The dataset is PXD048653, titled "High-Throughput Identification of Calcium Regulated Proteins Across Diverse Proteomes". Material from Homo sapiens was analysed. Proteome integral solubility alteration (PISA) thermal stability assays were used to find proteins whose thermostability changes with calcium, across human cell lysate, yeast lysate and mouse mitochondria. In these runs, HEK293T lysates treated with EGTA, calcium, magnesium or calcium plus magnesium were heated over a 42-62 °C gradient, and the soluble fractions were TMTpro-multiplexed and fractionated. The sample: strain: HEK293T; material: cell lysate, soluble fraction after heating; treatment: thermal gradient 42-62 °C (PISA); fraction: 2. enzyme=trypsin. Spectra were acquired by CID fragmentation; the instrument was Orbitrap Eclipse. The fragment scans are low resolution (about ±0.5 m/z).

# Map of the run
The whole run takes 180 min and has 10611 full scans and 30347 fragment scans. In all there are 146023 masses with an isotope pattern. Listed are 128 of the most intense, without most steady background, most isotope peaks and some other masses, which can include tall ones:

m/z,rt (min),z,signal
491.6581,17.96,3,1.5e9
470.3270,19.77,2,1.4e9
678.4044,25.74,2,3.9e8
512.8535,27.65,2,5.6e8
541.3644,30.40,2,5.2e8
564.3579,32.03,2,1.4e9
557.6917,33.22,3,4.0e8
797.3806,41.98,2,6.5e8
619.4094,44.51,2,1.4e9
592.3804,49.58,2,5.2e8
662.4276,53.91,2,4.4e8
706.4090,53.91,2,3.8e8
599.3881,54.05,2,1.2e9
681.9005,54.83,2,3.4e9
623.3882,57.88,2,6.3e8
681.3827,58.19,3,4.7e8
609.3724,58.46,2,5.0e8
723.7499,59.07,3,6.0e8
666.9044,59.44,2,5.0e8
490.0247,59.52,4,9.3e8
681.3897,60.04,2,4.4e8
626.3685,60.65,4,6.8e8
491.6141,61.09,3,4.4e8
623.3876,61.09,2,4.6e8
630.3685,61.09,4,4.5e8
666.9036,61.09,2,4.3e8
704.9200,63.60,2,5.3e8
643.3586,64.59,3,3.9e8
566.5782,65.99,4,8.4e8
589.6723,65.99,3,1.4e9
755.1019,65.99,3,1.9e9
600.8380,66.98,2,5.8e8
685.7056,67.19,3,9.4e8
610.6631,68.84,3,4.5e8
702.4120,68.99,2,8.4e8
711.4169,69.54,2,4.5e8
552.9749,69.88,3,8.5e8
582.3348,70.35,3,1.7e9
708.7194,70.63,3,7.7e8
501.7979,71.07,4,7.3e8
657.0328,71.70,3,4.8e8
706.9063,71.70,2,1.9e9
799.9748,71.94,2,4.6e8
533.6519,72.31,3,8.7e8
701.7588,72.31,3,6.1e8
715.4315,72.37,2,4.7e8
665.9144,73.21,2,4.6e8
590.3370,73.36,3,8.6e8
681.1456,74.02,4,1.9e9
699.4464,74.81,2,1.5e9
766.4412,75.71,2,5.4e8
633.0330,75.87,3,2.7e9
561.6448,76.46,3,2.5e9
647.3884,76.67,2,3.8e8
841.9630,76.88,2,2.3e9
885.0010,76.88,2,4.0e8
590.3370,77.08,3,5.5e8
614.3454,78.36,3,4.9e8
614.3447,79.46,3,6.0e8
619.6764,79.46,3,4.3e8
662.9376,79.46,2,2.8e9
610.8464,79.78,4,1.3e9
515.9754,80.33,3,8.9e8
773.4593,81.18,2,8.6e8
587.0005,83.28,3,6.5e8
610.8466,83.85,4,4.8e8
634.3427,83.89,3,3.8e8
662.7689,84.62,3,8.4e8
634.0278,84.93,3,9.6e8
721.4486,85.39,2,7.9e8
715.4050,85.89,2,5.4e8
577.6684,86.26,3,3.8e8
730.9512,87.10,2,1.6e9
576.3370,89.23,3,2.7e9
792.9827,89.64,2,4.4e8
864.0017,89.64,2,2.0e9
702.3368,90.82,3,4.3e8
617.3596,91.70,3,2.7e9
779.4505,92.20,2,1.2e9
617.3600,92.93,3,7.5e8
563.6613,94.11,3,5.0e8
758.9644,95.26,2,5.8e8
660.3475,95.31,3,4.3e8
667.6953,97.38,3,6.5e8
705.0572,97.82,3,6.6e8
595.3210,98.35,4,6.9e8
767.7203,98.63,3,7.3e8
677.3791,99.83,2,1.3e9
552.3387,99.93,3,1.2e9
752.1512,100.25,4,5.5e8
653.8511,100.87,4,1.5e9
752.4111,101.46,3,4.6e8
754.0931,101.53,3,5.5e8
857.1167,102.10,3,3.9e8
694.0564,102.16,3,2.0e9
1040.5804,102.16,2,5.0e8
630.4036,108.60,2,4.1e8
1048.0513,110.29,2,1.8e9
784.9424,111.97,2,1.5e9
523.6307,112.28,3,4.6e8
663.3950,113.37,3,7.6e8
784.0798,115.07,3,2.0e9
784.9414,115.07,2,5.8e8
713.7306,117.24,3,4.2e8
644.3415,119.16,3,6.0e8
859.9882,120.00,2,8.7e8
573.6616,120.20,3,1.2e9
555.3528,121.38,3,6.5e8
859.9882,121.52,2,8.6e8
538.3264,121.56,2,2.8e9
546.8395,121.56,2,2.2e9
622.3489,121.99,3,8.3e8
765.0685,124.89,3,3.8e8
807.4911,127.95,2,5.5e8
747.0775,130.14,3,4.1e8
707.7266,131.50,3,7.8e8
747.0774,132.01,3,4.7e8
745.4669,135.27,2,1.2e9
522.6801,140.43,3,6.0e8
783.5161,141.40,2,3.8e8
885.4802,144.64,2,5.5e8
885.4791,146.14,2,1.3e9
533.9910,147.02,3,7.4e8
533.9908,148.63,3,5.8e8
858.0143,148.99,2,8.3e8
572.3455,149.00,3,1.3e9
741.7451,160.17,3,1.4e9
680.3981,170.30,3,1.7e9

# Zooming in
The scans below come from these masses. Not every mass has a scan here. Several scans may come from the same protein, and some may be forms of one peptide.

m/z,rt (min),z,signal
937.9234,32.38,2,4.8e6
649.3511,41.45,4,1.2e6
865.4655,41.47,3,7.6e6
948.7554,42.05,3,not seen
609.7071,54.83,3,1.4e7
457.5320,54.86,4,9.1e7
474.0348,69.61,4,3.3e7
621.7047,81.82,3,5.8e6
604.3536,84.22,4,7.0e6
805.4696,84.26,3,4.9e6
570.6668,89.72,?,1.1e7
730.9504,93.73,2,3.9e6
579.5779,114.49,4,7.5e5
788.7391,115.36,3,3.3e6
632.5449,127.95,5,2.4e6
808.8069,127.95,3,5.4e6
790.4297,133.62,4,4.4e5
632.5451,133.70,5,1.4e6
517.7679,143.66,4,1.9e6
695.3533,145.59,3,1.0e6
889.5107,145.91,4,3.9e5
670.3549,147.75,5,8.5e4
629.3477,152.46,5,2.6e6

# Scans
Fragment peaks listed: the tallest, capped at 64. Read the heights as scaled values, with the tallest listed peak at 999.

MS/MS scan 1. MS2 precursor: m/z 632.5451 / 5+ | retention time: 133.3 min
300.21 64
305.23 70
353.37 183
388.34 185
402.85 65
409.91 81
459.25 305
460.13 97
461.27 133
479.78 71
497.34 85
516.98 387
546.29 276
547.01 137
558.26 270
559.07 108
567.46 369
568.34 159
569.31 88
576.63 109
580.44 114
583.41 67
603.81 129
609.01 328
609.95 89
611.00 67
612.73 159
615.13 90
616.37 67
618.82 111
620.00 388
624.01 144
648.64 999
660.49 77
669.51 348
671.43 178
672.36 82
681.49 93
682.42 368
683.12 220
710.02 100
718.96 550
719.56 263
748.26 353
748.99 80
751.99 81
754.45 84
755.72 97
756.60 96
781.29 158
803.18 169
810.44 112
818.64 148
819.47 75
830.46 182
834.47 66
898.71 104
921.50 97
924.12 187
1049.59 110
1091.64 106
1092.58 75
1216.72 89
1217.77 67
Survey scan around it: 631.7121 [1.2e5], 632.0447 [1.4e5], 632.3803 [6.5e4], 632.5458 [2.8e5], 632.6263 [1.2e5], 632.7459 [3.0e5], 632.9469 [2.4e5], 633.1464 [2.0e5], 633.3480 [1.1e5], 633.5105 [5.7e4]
Assignments:
459.25 → y3 +HFR
558.26 → y4 +V
671.43 → y5 +L
1216.72 → y10
609.01 → y10++
898.71 → y12++ +FK[TMTpro]
461.27 → b1 +[TMTpro]-R
353.37 → b3++ +ED
567.46 → b7++
682.42 → b9++ +MV
648.64 → b11+++ +FK[TMTpro]
830.46 → b16+++
305.23 → y2-NH3
409.91 → b4++ or y6++
516.98 → b6++ or y8++
710.02 → y15+++ or b13+++
748.26 → y16+++ or b14+++
781.29 → y17+++ or b15+++
818.64 → b4 or y6
460.13 → y3 13C
559.07 → y4 13C
672.36 → y5 13C
1217.77 → y10 13C
Top candidate: [TMTpro]-REDIVDTMVFK[TMTpro]PSDVM[Oxidation]LVHFR
How sure: secure, 98%

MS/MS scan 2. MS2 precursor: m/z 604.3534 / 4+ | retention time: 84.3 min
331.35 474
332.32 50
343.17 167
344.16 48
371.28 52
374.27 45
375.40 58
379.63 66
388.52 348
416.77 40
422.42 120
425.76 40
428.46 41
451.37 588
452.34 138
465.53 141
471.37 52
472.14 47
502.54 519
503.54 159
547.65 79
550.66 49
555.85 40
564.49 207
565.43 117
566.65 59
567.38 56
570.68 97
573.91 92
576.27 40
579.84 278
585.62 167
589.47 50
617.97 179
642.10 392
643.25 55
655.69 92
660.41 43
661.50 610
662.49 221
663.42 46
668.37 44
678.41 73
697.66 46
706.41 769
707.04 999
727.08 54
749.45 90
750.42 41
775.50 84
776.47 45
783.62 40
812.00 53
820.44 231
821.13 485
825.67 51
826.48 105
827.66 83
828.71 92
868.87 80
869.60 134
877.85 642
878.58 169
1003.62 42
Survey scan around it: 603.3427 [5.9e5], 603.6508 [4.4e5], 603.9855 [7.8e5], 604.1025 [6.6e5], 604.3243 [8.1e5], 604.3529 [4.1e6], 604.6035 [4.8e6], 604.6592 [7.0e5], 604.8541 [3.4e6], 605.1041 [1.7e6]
Assignments:
451.37 → y1 +K[TMTpro]
564.49 → y2 +I
661.50 → y3 +P
331.35 → y3++
775.50 → y4 +N
388.52 → y4++
1003.62 → y6 +PM
502.54 → y6++
579.84 → y10+++
678.41 → b3 +[TMTpro]-MEI
749.45 → b4 +A
642.10 → b6++ +TK[TMTpro]
706.41 → b7++ +E
820.44 → b9++ +PM
877.85 → b10++ +N
452.34 → y1 13C
662.49 → y3 13C
750.42 → b4 13C
776.47 → y4 13C
Top candidate: [TMTpro]-MEIATK[TMTpro]EPMNPIK[TMTpro]
How sure: secure, 99%

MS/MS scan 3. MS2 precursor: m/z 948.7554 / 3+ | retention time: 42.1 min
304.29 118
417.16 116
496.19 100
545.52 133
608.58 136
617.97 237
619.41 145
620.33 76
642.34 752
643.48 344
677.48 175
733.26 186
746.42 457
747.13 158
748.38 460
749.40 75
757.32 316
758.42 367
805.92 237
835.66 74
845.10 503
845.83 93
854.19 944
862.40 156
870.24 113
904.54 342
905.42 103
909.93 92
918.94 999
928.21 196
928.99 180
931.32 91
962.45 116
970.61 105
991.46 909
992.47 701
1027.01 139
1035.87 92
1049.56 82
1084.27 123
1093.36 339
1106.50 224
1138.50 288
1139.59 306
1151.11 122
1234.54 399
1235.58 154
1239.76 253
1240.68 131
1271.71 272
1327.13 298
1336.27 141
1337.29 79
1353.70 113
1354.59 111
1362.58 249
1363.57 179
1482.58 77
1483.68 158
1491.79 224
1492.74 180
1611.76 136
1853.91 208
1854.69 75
Assignments:
304.29 → y2 +ER
417.16 → y3 +L
642.34 → y5 +PQ
757.32 → y6 +D
904.54 → y7 +M[Oxidation]
1138.50 → y9 +FS
1353.70 → y11 +NT
677.48 → y11++
1482.58 → y12 +E
805.92 → y13++ +Q
870.24 → y15++ +GA
619.41 → b3 +[TMTpro]-DQA
748.38 → b4 +E
862.40 → b5 +N
1106.50 → b7 +ED
1234.54 → b9 +GA
617.97 → b9++
1362.58 → b10 +Q
1491.79 → b11 +E
746.42 → b11++
854.19 → b13++ +NT
845.10 → b13-H2O++
496.19 → y8++ or b6++
991.46 → y8 or b6
1853.91 → b14 or y16
643.48 → y5 13C
749.40 → b4 13C
905.42 → y7 13C
1235.58 → b9 13C
1354.59 → y11 13C
1363.57 → b10 13C
1492.74 → b11 13C
Top candidate: [TMTpro]-DQAENEDGAQENTFSM[Oxidation]DPQLER
How sure: secure, 99%

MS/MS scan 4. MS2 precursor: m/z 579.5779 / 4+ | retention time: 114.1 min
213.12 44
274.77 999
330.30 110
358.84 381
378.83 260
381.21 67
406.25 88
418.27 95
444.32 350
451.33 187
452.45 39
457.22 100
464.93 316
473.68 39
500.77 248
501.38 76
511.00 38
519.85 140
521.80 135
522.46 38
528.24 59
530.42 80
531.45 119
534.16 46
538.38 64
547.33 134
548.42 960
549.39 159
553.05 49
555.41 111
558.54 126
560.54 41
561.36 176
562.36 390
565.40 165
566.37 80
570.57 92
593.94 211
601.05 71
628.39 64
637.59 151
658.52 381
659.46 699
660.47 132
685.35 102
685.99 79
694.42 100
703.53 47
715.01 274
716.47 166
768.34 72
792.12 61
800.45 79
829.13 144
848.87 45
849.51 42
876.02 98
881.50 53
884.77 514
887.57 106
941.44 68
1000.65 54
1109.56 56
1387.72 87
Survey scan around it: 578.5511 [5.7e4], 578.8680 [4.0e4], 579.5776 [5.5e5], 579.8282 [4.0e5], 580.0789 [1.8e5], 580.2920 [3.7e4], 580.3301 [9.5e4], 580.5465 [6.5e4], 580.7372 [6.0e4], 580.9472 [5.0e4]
Assignments:
451.33 → y1 +K[TMTpro]
548.42 → y2 +P
274.77 → y2++
716.47 → y4 +PA
358.84 → y4++
464.93 → y6++ +PD
521.80 → y7++ +N
565.40 → y8++ +S
601.05 → y9++ +A
658.52 → y10++ +D
715.01 → y11++ +L
829.13 → y13++ +PM
418.27 → b1 +[TMTpro]-I
531.45 → b2 +L
659.46 → b3 +Q
330.30 → b3++
378.83 → b4++ +P
887.57 → b5 +M
444.32 → b5++
1000.65 → b6 +L
558.54 → b7++ +D
593.94 → b8++ +A
637.59 → b9++ +S
1387.72 → b10 +N
694.42 → b10++
800.45 → b12++ +PD
848.87 → b13++ +P
884.77 → b14++ +A
530.42 → y2-H2O
628.39 → b9-H2O++
685.35 → b10-H2O++
452.45 → y1 13C
549.39 → y2 13C
660.47 → b3 13C
Top candidate: [TMTpro]-ILQPMLDASNPDPAPK[TMTpro]
How sure: secure, 99%

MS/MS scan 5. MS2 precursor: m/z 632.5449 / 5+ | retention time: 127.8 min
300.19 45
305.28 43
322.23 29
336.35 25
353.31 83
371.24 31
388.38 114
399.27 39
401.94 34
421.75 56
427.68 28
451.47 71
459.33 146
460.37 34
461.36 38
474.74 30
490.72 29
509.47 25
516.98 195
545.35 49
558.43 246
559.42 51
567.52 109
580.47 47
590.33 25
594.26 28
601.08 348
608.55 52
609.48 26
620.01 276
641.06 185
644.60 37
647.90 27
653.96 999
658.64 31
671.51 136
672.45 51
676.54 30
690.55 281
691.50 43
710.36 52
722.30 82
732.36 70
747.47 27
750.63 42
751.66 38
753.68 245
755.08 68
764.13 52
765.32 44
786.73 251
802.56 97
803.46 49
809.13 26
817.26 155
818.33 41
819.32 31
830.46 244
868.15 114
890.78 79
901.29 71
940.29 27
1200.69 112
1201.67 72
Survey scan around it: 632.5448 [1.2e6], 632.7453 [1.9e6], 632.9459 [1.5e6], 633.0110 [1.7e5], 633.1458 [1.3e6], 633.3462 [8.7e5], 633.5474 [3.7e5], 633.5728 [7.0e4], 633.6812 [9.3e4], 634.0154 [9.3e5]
The same precursor as scan 1, but 5 min earlier. A modification may sit on another residue here, which would move the fragments between the two sites. Shared peaks include scan 1's b1, b3++, b7++, b16+++, y3, y4 and y5.
Assignments:
322.23 → y2 +FR
459.33 → y3 +H
558.43 → y4 +V
671.51 → y5 +L
802.56 → y6 +M
1200.69 → y10
601.08 → y10++
817.26 → y11++ +K[TMTpro]
890.78 → y12++ +F
940.29 → y13++ +V
461.36 → b1 +[TMTpro]-R
353.31 → b3++ +ED
516.98 → b6++ +IVD
567.52 → b7++ +T
641.06 → b8++ +M[Oxidation]
690.55 → b9++ +V
764.13 → b10++ +F
653.96 → b11+++ +K[TMTpro]
753.68 → b14+++ +PSD
786.73 → b15+++ +V
830.46 → b16+++ +M
868.15 → b17+++ +L
305.28 → y2-NH3
460.37 → y3 13C
559.42 → y4 13C
672.45 → y5 13C
803.46 → y6 13C
1201.67 → y10 13C
Top candidate: [TMTpro]-REDIVDTM[Oxidation]VFK[TMTpro]PSDVMLVHFR
How sure: secure, 99%

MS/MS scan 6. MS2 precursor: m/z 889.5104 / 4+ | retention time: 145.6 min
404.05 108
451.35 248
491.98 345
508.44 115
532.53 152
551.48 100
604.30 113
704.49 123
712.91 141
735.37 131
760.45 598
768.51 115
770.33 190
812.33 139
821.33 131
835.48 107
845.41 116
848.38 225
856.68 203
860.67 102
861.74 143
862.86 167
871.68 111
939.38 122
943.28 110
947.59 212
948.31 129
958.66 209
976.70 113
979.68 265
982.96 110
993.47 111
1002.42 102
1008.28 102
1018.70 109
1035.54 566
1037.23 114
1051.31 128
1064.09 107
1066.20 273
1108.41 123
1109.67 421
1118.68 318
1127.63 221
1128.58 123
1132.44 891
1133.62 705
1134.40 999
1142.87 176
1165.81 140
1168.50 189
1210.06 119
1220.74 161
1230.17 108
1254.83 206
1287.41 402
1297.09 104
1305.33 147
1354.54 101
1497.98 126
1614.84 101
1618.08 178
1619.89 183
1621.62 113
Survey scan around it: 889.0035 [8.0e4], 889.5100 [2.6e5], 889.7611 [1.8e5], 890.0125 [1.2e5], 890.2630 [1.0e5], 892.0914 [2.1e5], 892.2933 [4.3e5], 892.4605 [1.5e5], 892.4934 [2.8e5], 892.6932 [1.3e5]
Assignments:
451.35 → y1 +K[TMTpro]
982.96 → y3 +VK[TMTpro]
491.98 → y3++
1297.09 → y6 +AQD
1037.23 → y10++
1118.68 → y11++ +Y
1168.50 → y12++ +V
1354.54 → y15++ +VC[Carbamidomethyl]L
735.37 → b4
848.38 → b5 +L
947.59 → b6 +V
1220.74 → b8 +C[Carbamidomethyl]L
1066.20 → b13++
1165.81 → b15++ +QA
1287.41 → b17++ +QD
1035.54 → b19+++ +VK[TMTpro]
1109.67 → y11-H2O++
Top candidate: [TMTpro]-VTDDLVC[Carbamidomethyl]LVYK[TMTpro]TDQAQDVK[TMTpro]K[TMTpro]
How sure: secure, 99%

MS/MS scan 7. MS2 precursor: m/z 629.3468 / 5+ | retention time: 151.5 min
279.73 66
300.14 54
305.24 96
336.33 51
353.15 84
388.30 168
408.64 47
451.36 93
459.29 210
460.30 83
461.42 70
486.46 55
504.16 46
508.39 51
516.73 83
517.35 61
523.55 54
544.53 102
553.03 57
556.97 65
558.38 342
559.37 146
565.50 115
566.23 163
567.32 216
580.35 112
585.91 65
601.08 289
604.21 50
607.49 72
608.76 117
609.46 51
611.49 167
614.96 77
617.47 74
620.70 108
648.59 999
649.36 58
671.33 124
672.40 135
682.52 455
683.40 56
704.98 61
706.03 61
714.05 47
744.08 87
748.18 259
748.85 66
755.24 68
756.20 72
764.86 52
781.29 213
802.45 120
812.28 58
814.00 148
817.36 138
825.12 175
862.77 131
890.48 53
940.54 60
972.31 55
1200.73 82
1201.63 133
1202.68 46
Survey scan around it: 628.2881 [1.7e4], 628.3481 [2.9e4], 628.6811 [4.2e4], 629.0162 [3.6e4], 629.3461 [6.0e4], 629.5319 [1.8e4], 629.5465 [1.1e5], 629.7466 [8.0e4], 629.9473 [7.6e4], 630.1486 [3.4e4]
Relative to scan 5, the neutral mass is about 15.99 Da lighter. Recurring here: that scan's y3, y4, y5, y6, y10, y10++, y11++ and y12++. Moved by the same mass, divided by the ion's charge: scan 5's b9++ to 682.52, b10++ to 756.20, b11+++ to 648.59, b15+++ to 781.29, b16+++ to 825.12.
Assignments:
459.29 → y3 +HFR
558.38 → y4 +V
279.73 → y4++
671.33 → y5 +L
336.33 → y5++
802.45 → y6 +M
451.36 → y7++ +V
1200.73 → y10 +PSD
601.08 → y10++
817.36 → y11++ +K[TMTpro]
890.48 → y12++ +F
353.15 → b3++ +[TMTpro]-RED
516.73 → b6++ +IVD
567.32 → b7++ +T
682.52 → b9++ +MV
756.20 → b10++ +F
972.31 → b11++ +K[TMTpro]
648.59 → b11+++
781.29 → b15+++
825.12 → b16+++ +M
862.77 → b17+++ +L
305.24 → y2-NH3
460.30 → y3 13C
559.37 → y4 13C
Top candidate: [TMTpro]-REDIVDTMVFK[TMTpro]PSDVMLVHFR
How sure: secure, 99%

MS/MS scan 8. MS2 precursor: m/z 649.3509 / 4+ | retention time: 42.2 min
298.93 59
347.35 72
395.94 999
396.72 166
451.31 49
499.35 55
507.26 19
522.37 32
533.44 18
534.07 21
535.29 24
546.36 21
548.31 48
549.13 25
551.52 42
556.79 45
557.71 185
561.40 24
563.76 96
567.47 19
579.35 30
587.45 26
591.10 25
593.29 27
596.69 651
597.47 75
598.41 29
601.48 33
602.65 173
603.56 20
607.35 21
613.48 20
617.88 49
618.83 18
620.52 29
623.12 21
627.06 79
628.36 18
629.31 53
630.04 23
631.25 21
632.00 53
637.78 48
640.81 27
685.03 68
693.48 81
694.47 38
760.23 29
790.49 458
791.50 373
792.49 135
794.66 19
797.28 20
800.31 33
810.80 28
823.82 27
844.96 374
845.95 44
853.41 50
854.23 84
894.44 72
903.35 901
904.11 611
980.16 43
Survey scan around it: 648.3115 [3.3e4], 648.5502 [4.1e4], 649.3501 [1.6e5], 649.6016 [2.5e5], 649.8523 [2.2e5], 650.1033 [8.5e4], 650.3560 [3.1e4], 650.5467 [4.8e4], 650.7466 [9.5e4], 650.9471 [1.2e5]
Assignments:
499.35 → y5
602.65 → y18+++
579.35 → y6-NH3
395.94 → y8++ or b5++
693.48 → y7 or b4
790.49 → y8 or b5
903.35 → y18++ or b15++
Top candidate: [TMTpro]-TLSSPSNRPSGETSVPPPPAVGR
How sure: secure, 99%

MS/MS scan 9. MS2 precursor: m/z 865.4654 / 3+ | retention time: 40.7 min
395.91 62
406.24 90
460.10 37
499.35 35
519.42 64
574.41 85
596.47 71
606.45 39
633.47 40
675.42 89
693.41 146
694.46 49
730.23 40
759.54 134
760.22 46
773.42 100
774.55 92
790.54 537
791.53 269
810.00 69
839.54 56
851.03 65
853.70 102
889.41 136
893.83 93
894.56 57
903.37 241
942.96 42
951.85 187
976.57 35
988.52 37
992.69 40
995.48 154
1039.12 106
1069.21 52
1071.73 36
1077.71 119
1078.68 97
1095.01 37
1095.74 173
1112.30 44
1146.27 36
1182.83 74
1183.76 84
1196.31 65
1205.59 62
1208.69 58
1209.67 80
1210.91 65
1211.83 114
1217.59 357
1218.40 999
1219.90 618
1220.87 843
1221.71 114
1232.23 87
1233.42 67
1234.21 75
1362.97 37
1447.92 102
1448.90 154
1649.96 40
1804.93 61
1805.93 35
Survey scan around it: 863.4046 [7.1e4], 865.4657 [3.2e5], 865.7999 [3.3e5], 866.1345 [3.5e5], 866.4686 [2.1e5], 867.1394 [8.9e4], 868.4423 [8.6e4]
Assignments:
499.35 → y5
596.47 → y6 +P
889.41 → y9 +VPP
976.57 → y10 +S
1077.71 → y11 +T
1447.92 → y15
995.48 → y20++
1095.01 → y22++ +LS
406.24 → b1 +[TMTpro]-T
519.42 → b2 +L
606.45 → b3 +S
574.41 → b8++
759.54 → b12++
810.00 → b13++ +T
853.70 → b14++ +S
675.42 → b4-H2O or y7-H2O
693.41 → y7 or b4
773.42 → y8-NH3 or b5-NH3
790.54 → y8 or b5
903.37 → y18++ or b15++
951.85 → y19++ or b16++
1078.68 → y11 13C
Top candidate: [TMTpro]-TLSSPSNRPSGETSVPPPPAVGR
How sure: secure, 99%

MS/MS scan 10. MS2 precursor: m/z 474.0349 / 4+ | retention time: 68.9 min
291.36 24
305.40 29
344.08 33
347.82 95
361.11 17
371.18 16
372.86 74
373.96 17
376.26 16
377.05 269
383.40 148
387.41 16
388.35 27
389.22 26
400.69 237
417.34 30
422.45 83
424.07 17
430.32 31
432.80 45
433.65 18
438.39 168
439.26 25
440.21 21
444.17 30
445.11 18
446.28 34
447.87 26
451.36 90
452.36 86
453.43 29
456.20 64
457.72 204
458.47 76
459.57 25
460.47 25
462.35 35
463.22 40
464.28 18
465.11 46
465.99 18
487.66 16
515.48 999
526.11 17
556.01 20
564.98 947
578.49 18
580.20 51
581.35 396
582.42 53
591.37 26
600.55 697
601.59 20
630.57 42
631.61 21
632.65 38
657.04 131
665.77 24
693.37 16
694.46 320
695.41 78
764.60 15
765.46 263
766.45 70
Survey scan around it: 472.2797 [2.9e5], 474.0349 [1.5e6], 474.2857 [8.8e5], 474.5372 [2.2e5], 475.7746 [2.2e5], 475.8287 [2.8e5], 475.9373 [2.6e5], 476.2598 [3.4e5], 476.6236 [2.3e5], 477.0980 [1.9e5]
Assignments:
451.36 → y1 +K[TMTpro]
422.45 → y4++ +VHR
457.72 → y5++ +A
515.48 → y6++ +D
564.98 → y7++ +V
377.05 → y7+++
600.55 → y8++ +A
400.69 → y8+++
657.04 → y9++ +L
438.39 → y9+++
581.35 → b2 +[TMTpro]-FE
694.46 → b3 +L
347.82 → b3++
765.46 → b4 +A
383.40 → b4++
582.42 → b2 13C
695.41 → b3 13C
766.45 → b4 13C
Top candidate: [TMTpro]-FELAVDAVHRK[TMTpro]
How sure: secure, 99%

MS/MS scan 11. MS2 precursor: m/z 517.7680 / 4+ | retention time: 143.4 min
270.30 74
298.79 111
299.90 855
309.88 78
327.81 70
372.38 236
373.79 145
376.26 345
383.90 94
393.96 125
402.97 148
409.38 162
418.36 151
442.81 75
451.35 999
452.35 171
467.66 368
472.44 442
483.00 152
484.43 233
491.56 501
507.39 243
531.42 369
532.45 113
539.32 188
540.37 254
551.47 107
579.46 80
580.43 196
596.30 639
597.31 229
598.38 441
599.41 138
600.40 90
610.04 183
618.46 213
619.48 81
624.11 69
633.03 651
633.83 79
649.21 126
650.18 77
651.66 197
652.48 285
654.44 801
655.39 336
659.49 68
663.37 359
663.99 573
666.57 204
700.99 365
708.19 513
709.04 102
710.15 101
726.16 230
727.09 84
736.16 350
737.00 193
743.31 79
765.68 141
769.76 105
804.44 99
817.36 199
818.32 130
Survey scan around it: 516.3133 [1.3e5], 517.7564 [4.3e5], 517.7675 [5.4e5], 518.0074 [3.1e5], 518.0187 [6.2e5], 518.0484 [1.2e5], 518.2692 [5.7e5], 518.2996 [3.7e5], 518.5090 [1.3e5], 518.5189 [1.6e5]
Assignments:
451.35 → y1 +K[TMTpro]
598.38 → y2 +F
299.90 → y2++
383.90 → y4++ +PA
579.46 → y7++ +FDE
659.49 → y8++ +C[Carbamidomethyl]
708.19 → y9++ +P
507.39 → b2 +[TMTpro]-MA
654.44 → b3 +F
327.81 → b3++
736.16 → b10++
580.43 → y2-H2O
452.35 → y1 13C
599.41 → y2 13C
655.39 → b3 13C
Top candidate: [TMTpro]-MAFPC[Carbamidomethyl]FDEPAFK[TMTpro]
How sure: secure, 99%

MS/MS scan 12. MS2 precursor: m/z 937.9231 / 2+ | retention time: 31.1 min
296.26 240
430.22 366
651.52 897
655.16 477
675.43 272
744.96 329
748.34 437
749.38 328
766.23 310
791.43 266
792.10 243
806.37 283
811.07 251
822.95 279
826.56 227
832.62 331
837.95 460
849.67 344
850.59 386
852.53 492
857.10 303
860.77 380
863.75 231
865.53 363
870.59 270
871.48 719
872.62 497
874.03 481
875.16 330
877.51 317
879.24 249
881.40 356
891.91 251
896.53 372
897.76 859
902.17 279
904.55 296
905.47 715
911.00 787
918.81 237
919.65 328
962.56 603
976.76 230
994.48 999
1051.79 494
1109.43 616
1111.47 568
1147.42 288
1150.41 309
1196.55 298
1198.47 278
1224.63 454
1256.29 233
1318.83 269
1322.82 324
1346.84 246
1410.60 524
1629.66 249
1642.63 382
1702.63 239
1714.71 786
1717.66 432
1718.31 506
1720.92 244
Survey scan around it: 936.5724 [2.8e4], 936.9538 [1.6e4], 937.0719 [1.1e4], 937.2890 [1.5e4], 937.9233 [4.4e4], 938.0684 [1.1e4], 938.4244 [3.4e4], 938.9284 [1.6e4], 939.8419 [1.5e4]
Assignments:
865.53 → y7
994.48 → y8 +E
1109.43 → y9 +D
1224.63 → y10 +D
1410.60 → y12 +GE
766.23 → b4
881.40 → b5 +D
1111.47 → b7 +ET
748.34 → b4-H2O
1196.55 → a8
651.52 → y5 or b3
Top candidate: [TMTpro]-C[Carbamidomethyl]GEDDETIPSEYR
How sure: secure, 99%

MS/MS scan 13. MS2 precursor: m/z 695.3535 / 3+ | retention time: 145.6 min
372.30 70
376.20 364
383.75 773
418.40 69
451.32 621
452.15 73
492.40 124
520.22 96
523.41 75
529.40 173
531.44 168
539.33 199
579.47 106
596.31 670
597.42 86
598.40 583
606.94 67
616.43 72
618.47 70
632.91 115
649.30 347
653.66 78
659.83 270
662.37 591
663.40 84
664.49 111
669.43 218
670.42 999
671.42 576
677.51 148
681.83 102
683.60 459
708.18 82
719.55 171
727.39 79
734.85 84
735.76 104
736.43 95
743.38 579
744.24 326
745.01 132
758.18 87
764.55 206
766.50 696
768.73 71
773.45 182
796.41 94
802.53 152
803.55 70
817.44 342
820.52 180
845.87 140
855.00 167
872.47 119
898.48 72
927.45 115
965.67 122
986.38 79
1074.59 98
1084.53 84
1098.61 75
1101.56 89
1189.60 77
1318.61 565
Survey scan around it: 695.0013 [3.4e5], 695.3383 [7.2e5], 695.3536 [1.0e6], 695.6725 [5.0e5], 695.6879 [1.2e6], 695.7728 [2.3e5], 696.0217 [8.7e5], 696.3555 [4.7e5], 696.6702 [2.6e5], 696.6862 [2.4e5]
Relative to scan 11, the neutral mass is about 16.00 Da heavier. Shared peaks include that scan's y1, y2, y4++ and y7++. Moved by the same mass: that scan's b2 to 523.41, b3 to 670.42.
Assignments:
451.32 → y1 +K[TMTpro]
598.40 → y2 +F
669.43 → y3 +A
766.50 → y4 +P
383.75 → y4++
579.47 → y7++ +FDE
523.41 → b2 +[TMTpro]-M[Oxidation]A
670.42 → b3 +F
927.45 → b5 +PC[Carbamidomethyl]
1074.59 → b6 +F
1189.60 → b7 +D
1318.61 → b8 +E
734.85 → b10-H2O++
708.18 → y9++ or b9++
671.42 → b3 13C
Top candidate: [TMTpro]-M[Oxidation]AFPC[Carbamidomethyl]FDEPAFK[TMTpro]
How sure: secure, 99%

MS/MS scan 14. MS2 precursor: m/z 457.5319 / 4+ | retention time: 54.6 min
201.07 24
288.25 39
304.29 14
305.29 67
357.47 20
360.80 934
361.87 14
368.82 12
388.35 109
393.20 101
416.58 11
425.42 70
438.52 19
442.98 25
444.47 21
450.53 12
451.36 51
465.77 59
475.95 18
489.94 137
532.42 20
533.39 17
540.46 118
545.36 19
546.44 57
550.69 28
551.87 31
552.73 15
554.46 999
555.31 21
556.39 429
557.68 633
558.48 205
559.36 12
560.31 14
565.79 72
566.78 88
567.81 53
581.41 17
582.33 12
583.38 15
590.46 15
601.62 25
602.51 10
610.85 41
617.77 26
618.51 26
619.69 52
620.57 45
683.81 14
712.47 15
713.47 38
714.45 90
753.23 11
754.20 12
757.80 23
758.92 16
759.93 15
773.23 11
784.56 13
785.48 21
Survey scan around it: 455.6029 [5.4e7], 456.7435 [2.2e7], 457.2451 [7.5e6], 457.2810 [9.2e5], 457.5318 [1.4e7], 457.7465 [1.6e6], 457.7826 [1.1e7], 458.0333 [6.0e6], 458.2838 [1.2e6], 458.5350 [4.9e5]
Assignments:
451.36 → y1 +K[TMTpro]
360.80 → y3++ +LR
546.44 → y6++ +LEE
554.46 → b6++
489.94 → b5++ or y5++
Top candidate: [TMTpro]-RFQLEELRK[TMTpro]
How sure: secure, 99%

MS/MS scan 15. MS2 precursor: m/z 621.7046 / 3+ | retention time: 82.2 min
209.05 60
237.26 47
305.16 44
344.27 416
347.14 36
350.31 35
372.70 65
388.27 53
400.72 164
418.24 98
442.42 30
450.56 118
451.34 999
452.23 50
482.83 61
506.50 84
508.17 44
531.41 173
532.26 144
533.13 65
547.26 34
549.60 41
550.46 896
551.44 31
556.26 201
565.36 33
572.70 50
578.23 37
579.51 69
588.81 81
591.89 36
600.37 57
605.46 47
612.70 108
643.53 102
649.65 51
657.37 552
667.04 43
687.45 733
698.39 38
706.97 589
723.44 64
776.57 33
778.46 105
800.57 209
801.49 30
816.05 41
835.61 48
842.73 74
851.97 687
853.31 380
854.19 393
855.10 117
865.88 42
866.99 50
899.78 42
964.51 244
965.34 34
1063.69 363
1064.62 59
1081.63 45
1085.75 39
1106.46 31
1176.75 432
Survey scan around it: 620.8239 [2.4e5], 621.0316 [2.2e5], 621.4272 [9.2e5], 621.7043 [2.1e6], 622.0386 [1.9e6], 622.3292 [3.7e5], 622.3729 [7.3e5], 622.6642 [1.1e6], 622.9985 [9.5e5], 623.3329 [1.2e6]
Assignments:
451.34 → y1 +K[TMTpro]
550.46 → y2 +V
687.45 → y3 +H
800.57 → y4 +I
400.72 → y4++
450.56 → y5++ +V
1085.75 → y7 +GE
667.04 → y9++ +SC[Carbamidomethyl]
723.44 → y10++ +L
531.41 → b2 +[TMTpro]-IL
778.46 → b4 +SC[Carbamidomethyl]
835.61 → b5 +G
964.51 → b6 +E
1063.69 → b7 +V
1176.75 → b8 +I
588.81 → b8++
657.37 → b9++ +H
706.97 → b10++ +V
600.37 → b3-H2O
418.24 → b1 or b5++
452.23 → y1 13C
551.44 → y2 13C
801.49 → y4 13C
965.34 → b6 13C
1064.62 → b7 13C
Top candidate: [TMTpro]-ILSC[Carbamidomethyl]GEVIHVK[TMTpro]
How sure: secure, 99%

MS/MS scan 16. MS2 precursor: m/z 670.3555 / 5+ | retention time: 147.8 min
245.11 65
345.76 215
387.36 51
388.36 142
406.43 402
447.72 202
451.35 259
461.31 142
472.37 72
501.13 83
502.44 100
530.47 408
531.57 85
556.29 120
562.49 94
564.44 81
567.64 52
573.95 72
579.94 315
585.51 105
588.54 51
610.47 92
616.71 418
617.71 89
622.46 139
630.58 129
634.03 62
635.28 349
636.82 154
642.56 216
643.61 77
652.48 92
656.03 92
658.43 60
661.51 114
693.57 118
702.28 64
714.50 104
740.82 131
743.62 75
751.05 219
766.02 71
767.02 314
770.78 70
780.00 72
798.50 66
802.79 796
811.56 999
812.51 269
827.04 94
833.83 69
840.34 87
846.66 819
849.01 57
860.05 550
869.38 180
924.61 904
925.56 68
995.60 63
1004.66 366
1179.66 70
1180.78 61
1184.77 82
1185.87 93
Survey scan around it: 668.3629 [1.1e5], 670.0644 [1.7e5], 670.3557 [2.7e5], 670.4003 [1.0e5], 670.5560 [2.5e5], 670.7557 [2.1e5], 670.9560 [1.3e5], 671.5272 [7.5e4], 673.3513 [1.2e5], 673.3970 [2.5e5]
Assignments:
472.37 → y4
585.51 → y5 +L
714.50 → y6 +E
811.56 → y7 +P
406.43 → y7++
622.46 → y8++ +K[TMTpro]
751.05 → y10++ +C[Carbamidomethyl]P
562.49 → b2 +[TMTpro]-AW
661.51 → b3 +V
767.02 → b10++
802.79 → b11++ +A
860.05 → b12++ +D
924.61 → b13++ +E
1004.66 → b14++ +C[Carbamidomethyl]
846.66 → b16+++ +PK[TMTpro]
995.60 → b14-H2O++
693.57 → b9++ or y15+++
812.51 → y7 13C
Top candidate: [TMTpro]-AWVWNTHADFADEC[Carbamidomethyl]PK[TMTpro]PELLAIR
How sure: secure, 99%

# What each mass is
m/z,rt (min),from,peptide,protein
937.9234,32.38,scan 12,[TMTpro]-C[Carbamidomethyl]GEDDETIPSEYR,CAST
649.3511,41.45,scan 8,[TMTpro]-TLSSPSNRPSGETSVPPPPAVGR,ATXN2L
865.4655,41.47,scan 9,[TMTpro]-TLSSPSNRPSGETSVPPPPAVGR,ATXN2L
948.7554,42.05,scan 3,[TMTpro]-DQAENEDGAQENTFSM[Oxidation]DPQLER,DNM2
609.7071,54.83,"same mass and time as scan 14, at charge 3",[TMTpro]-RFQLEELRK[TMTpro],ATXN2L
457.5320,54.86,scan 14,[TMTpro]-RFQLEELRK[TMTpro],ATXN2L
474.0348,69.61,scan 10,[TMTpro]-FELAVDAVHRK[TMTpro],ATXN2L
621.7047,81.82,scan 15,[TMTpro]-ILSC[Carbamidomethyl]GEVIHVK[TMTpro],PPA2
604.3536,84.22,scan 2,[TMTpro]-MEIATK[TMTpro]EPMNPIK[TMTpro],PPA2
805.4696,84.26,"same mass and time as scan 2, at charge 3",[TMTpro]-MEIATK[TMTpro]EPMNPIK[TMTpro],PPA2
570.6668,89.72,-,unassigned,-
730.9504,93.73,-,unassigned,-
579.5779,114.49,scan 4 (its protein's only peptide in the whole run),[TMTpro]-ILQPMLDASNPDPAPK[TMTpro],PKNOX2 (rests on one peptide)
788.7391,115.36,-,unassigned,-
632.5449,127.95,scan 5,[TMTpro]-REDIVDTM[Oxidation]VFK[TMTpro]PSDVMLVHFR,ATXN2L
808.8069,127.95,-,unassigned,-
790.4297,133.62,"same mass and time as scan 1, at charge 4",[TMTpro]-REDIVDTMVFK[TMTpro]PSDVM[Oxidation]LVHFR,ATXN2L
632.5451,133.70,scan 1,[TMTpro]-REDIVDTMVFK[TMTpro]PSDVM[Oxidation]LVHFR,ATXN2L
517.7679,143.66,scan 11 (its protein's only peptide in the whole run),[TMTpro]-MAFPC[Carbamidomethyl]FDEPAFK[TMTpro],ERAP1 (rests on one peptide)
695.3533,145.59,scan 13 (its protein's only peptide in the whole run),[TMTpro]-M[Oxidation]AFPC[Carbamidomethyl]FDEPAFK[TMTpro],ERAP1 (rests on one peptide)
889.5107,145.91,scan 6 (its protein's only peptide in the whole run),[TMTpro]-VTDDLVC[Carbamidomethyl]LVYK[TMTpro]TDQAQDVK[TMTpro]K[TMTpro],SRP9 (rests on one peptide)
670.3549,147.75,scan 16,[TMTpro]-AWVWNTHADFADEC[Carbamidomethyl]PK[TMTpro]PELLAIR,RANBP1
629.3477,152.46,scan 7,[TMTpro]-REDIVDTMVFK[TMTpro]PSDVMLVHFR,ATXN2L

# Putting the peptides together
- Scans 1, 5, 7, 8, 9, 10 and 14: 4 peptides of Ataxin-2-like protein (ATXN2L, Q8WWM7). These scans cover residues 156-166, 176-196, 421-443 and 539-547 of its 1075 residues.
- Scans 2 and 15: 2 peptides of Inorganic pyrophosphatase 2, mitochondrial (PPA2, Q9H2U2). These scans cover residues 106-118 and 177-187 of its 334 residues.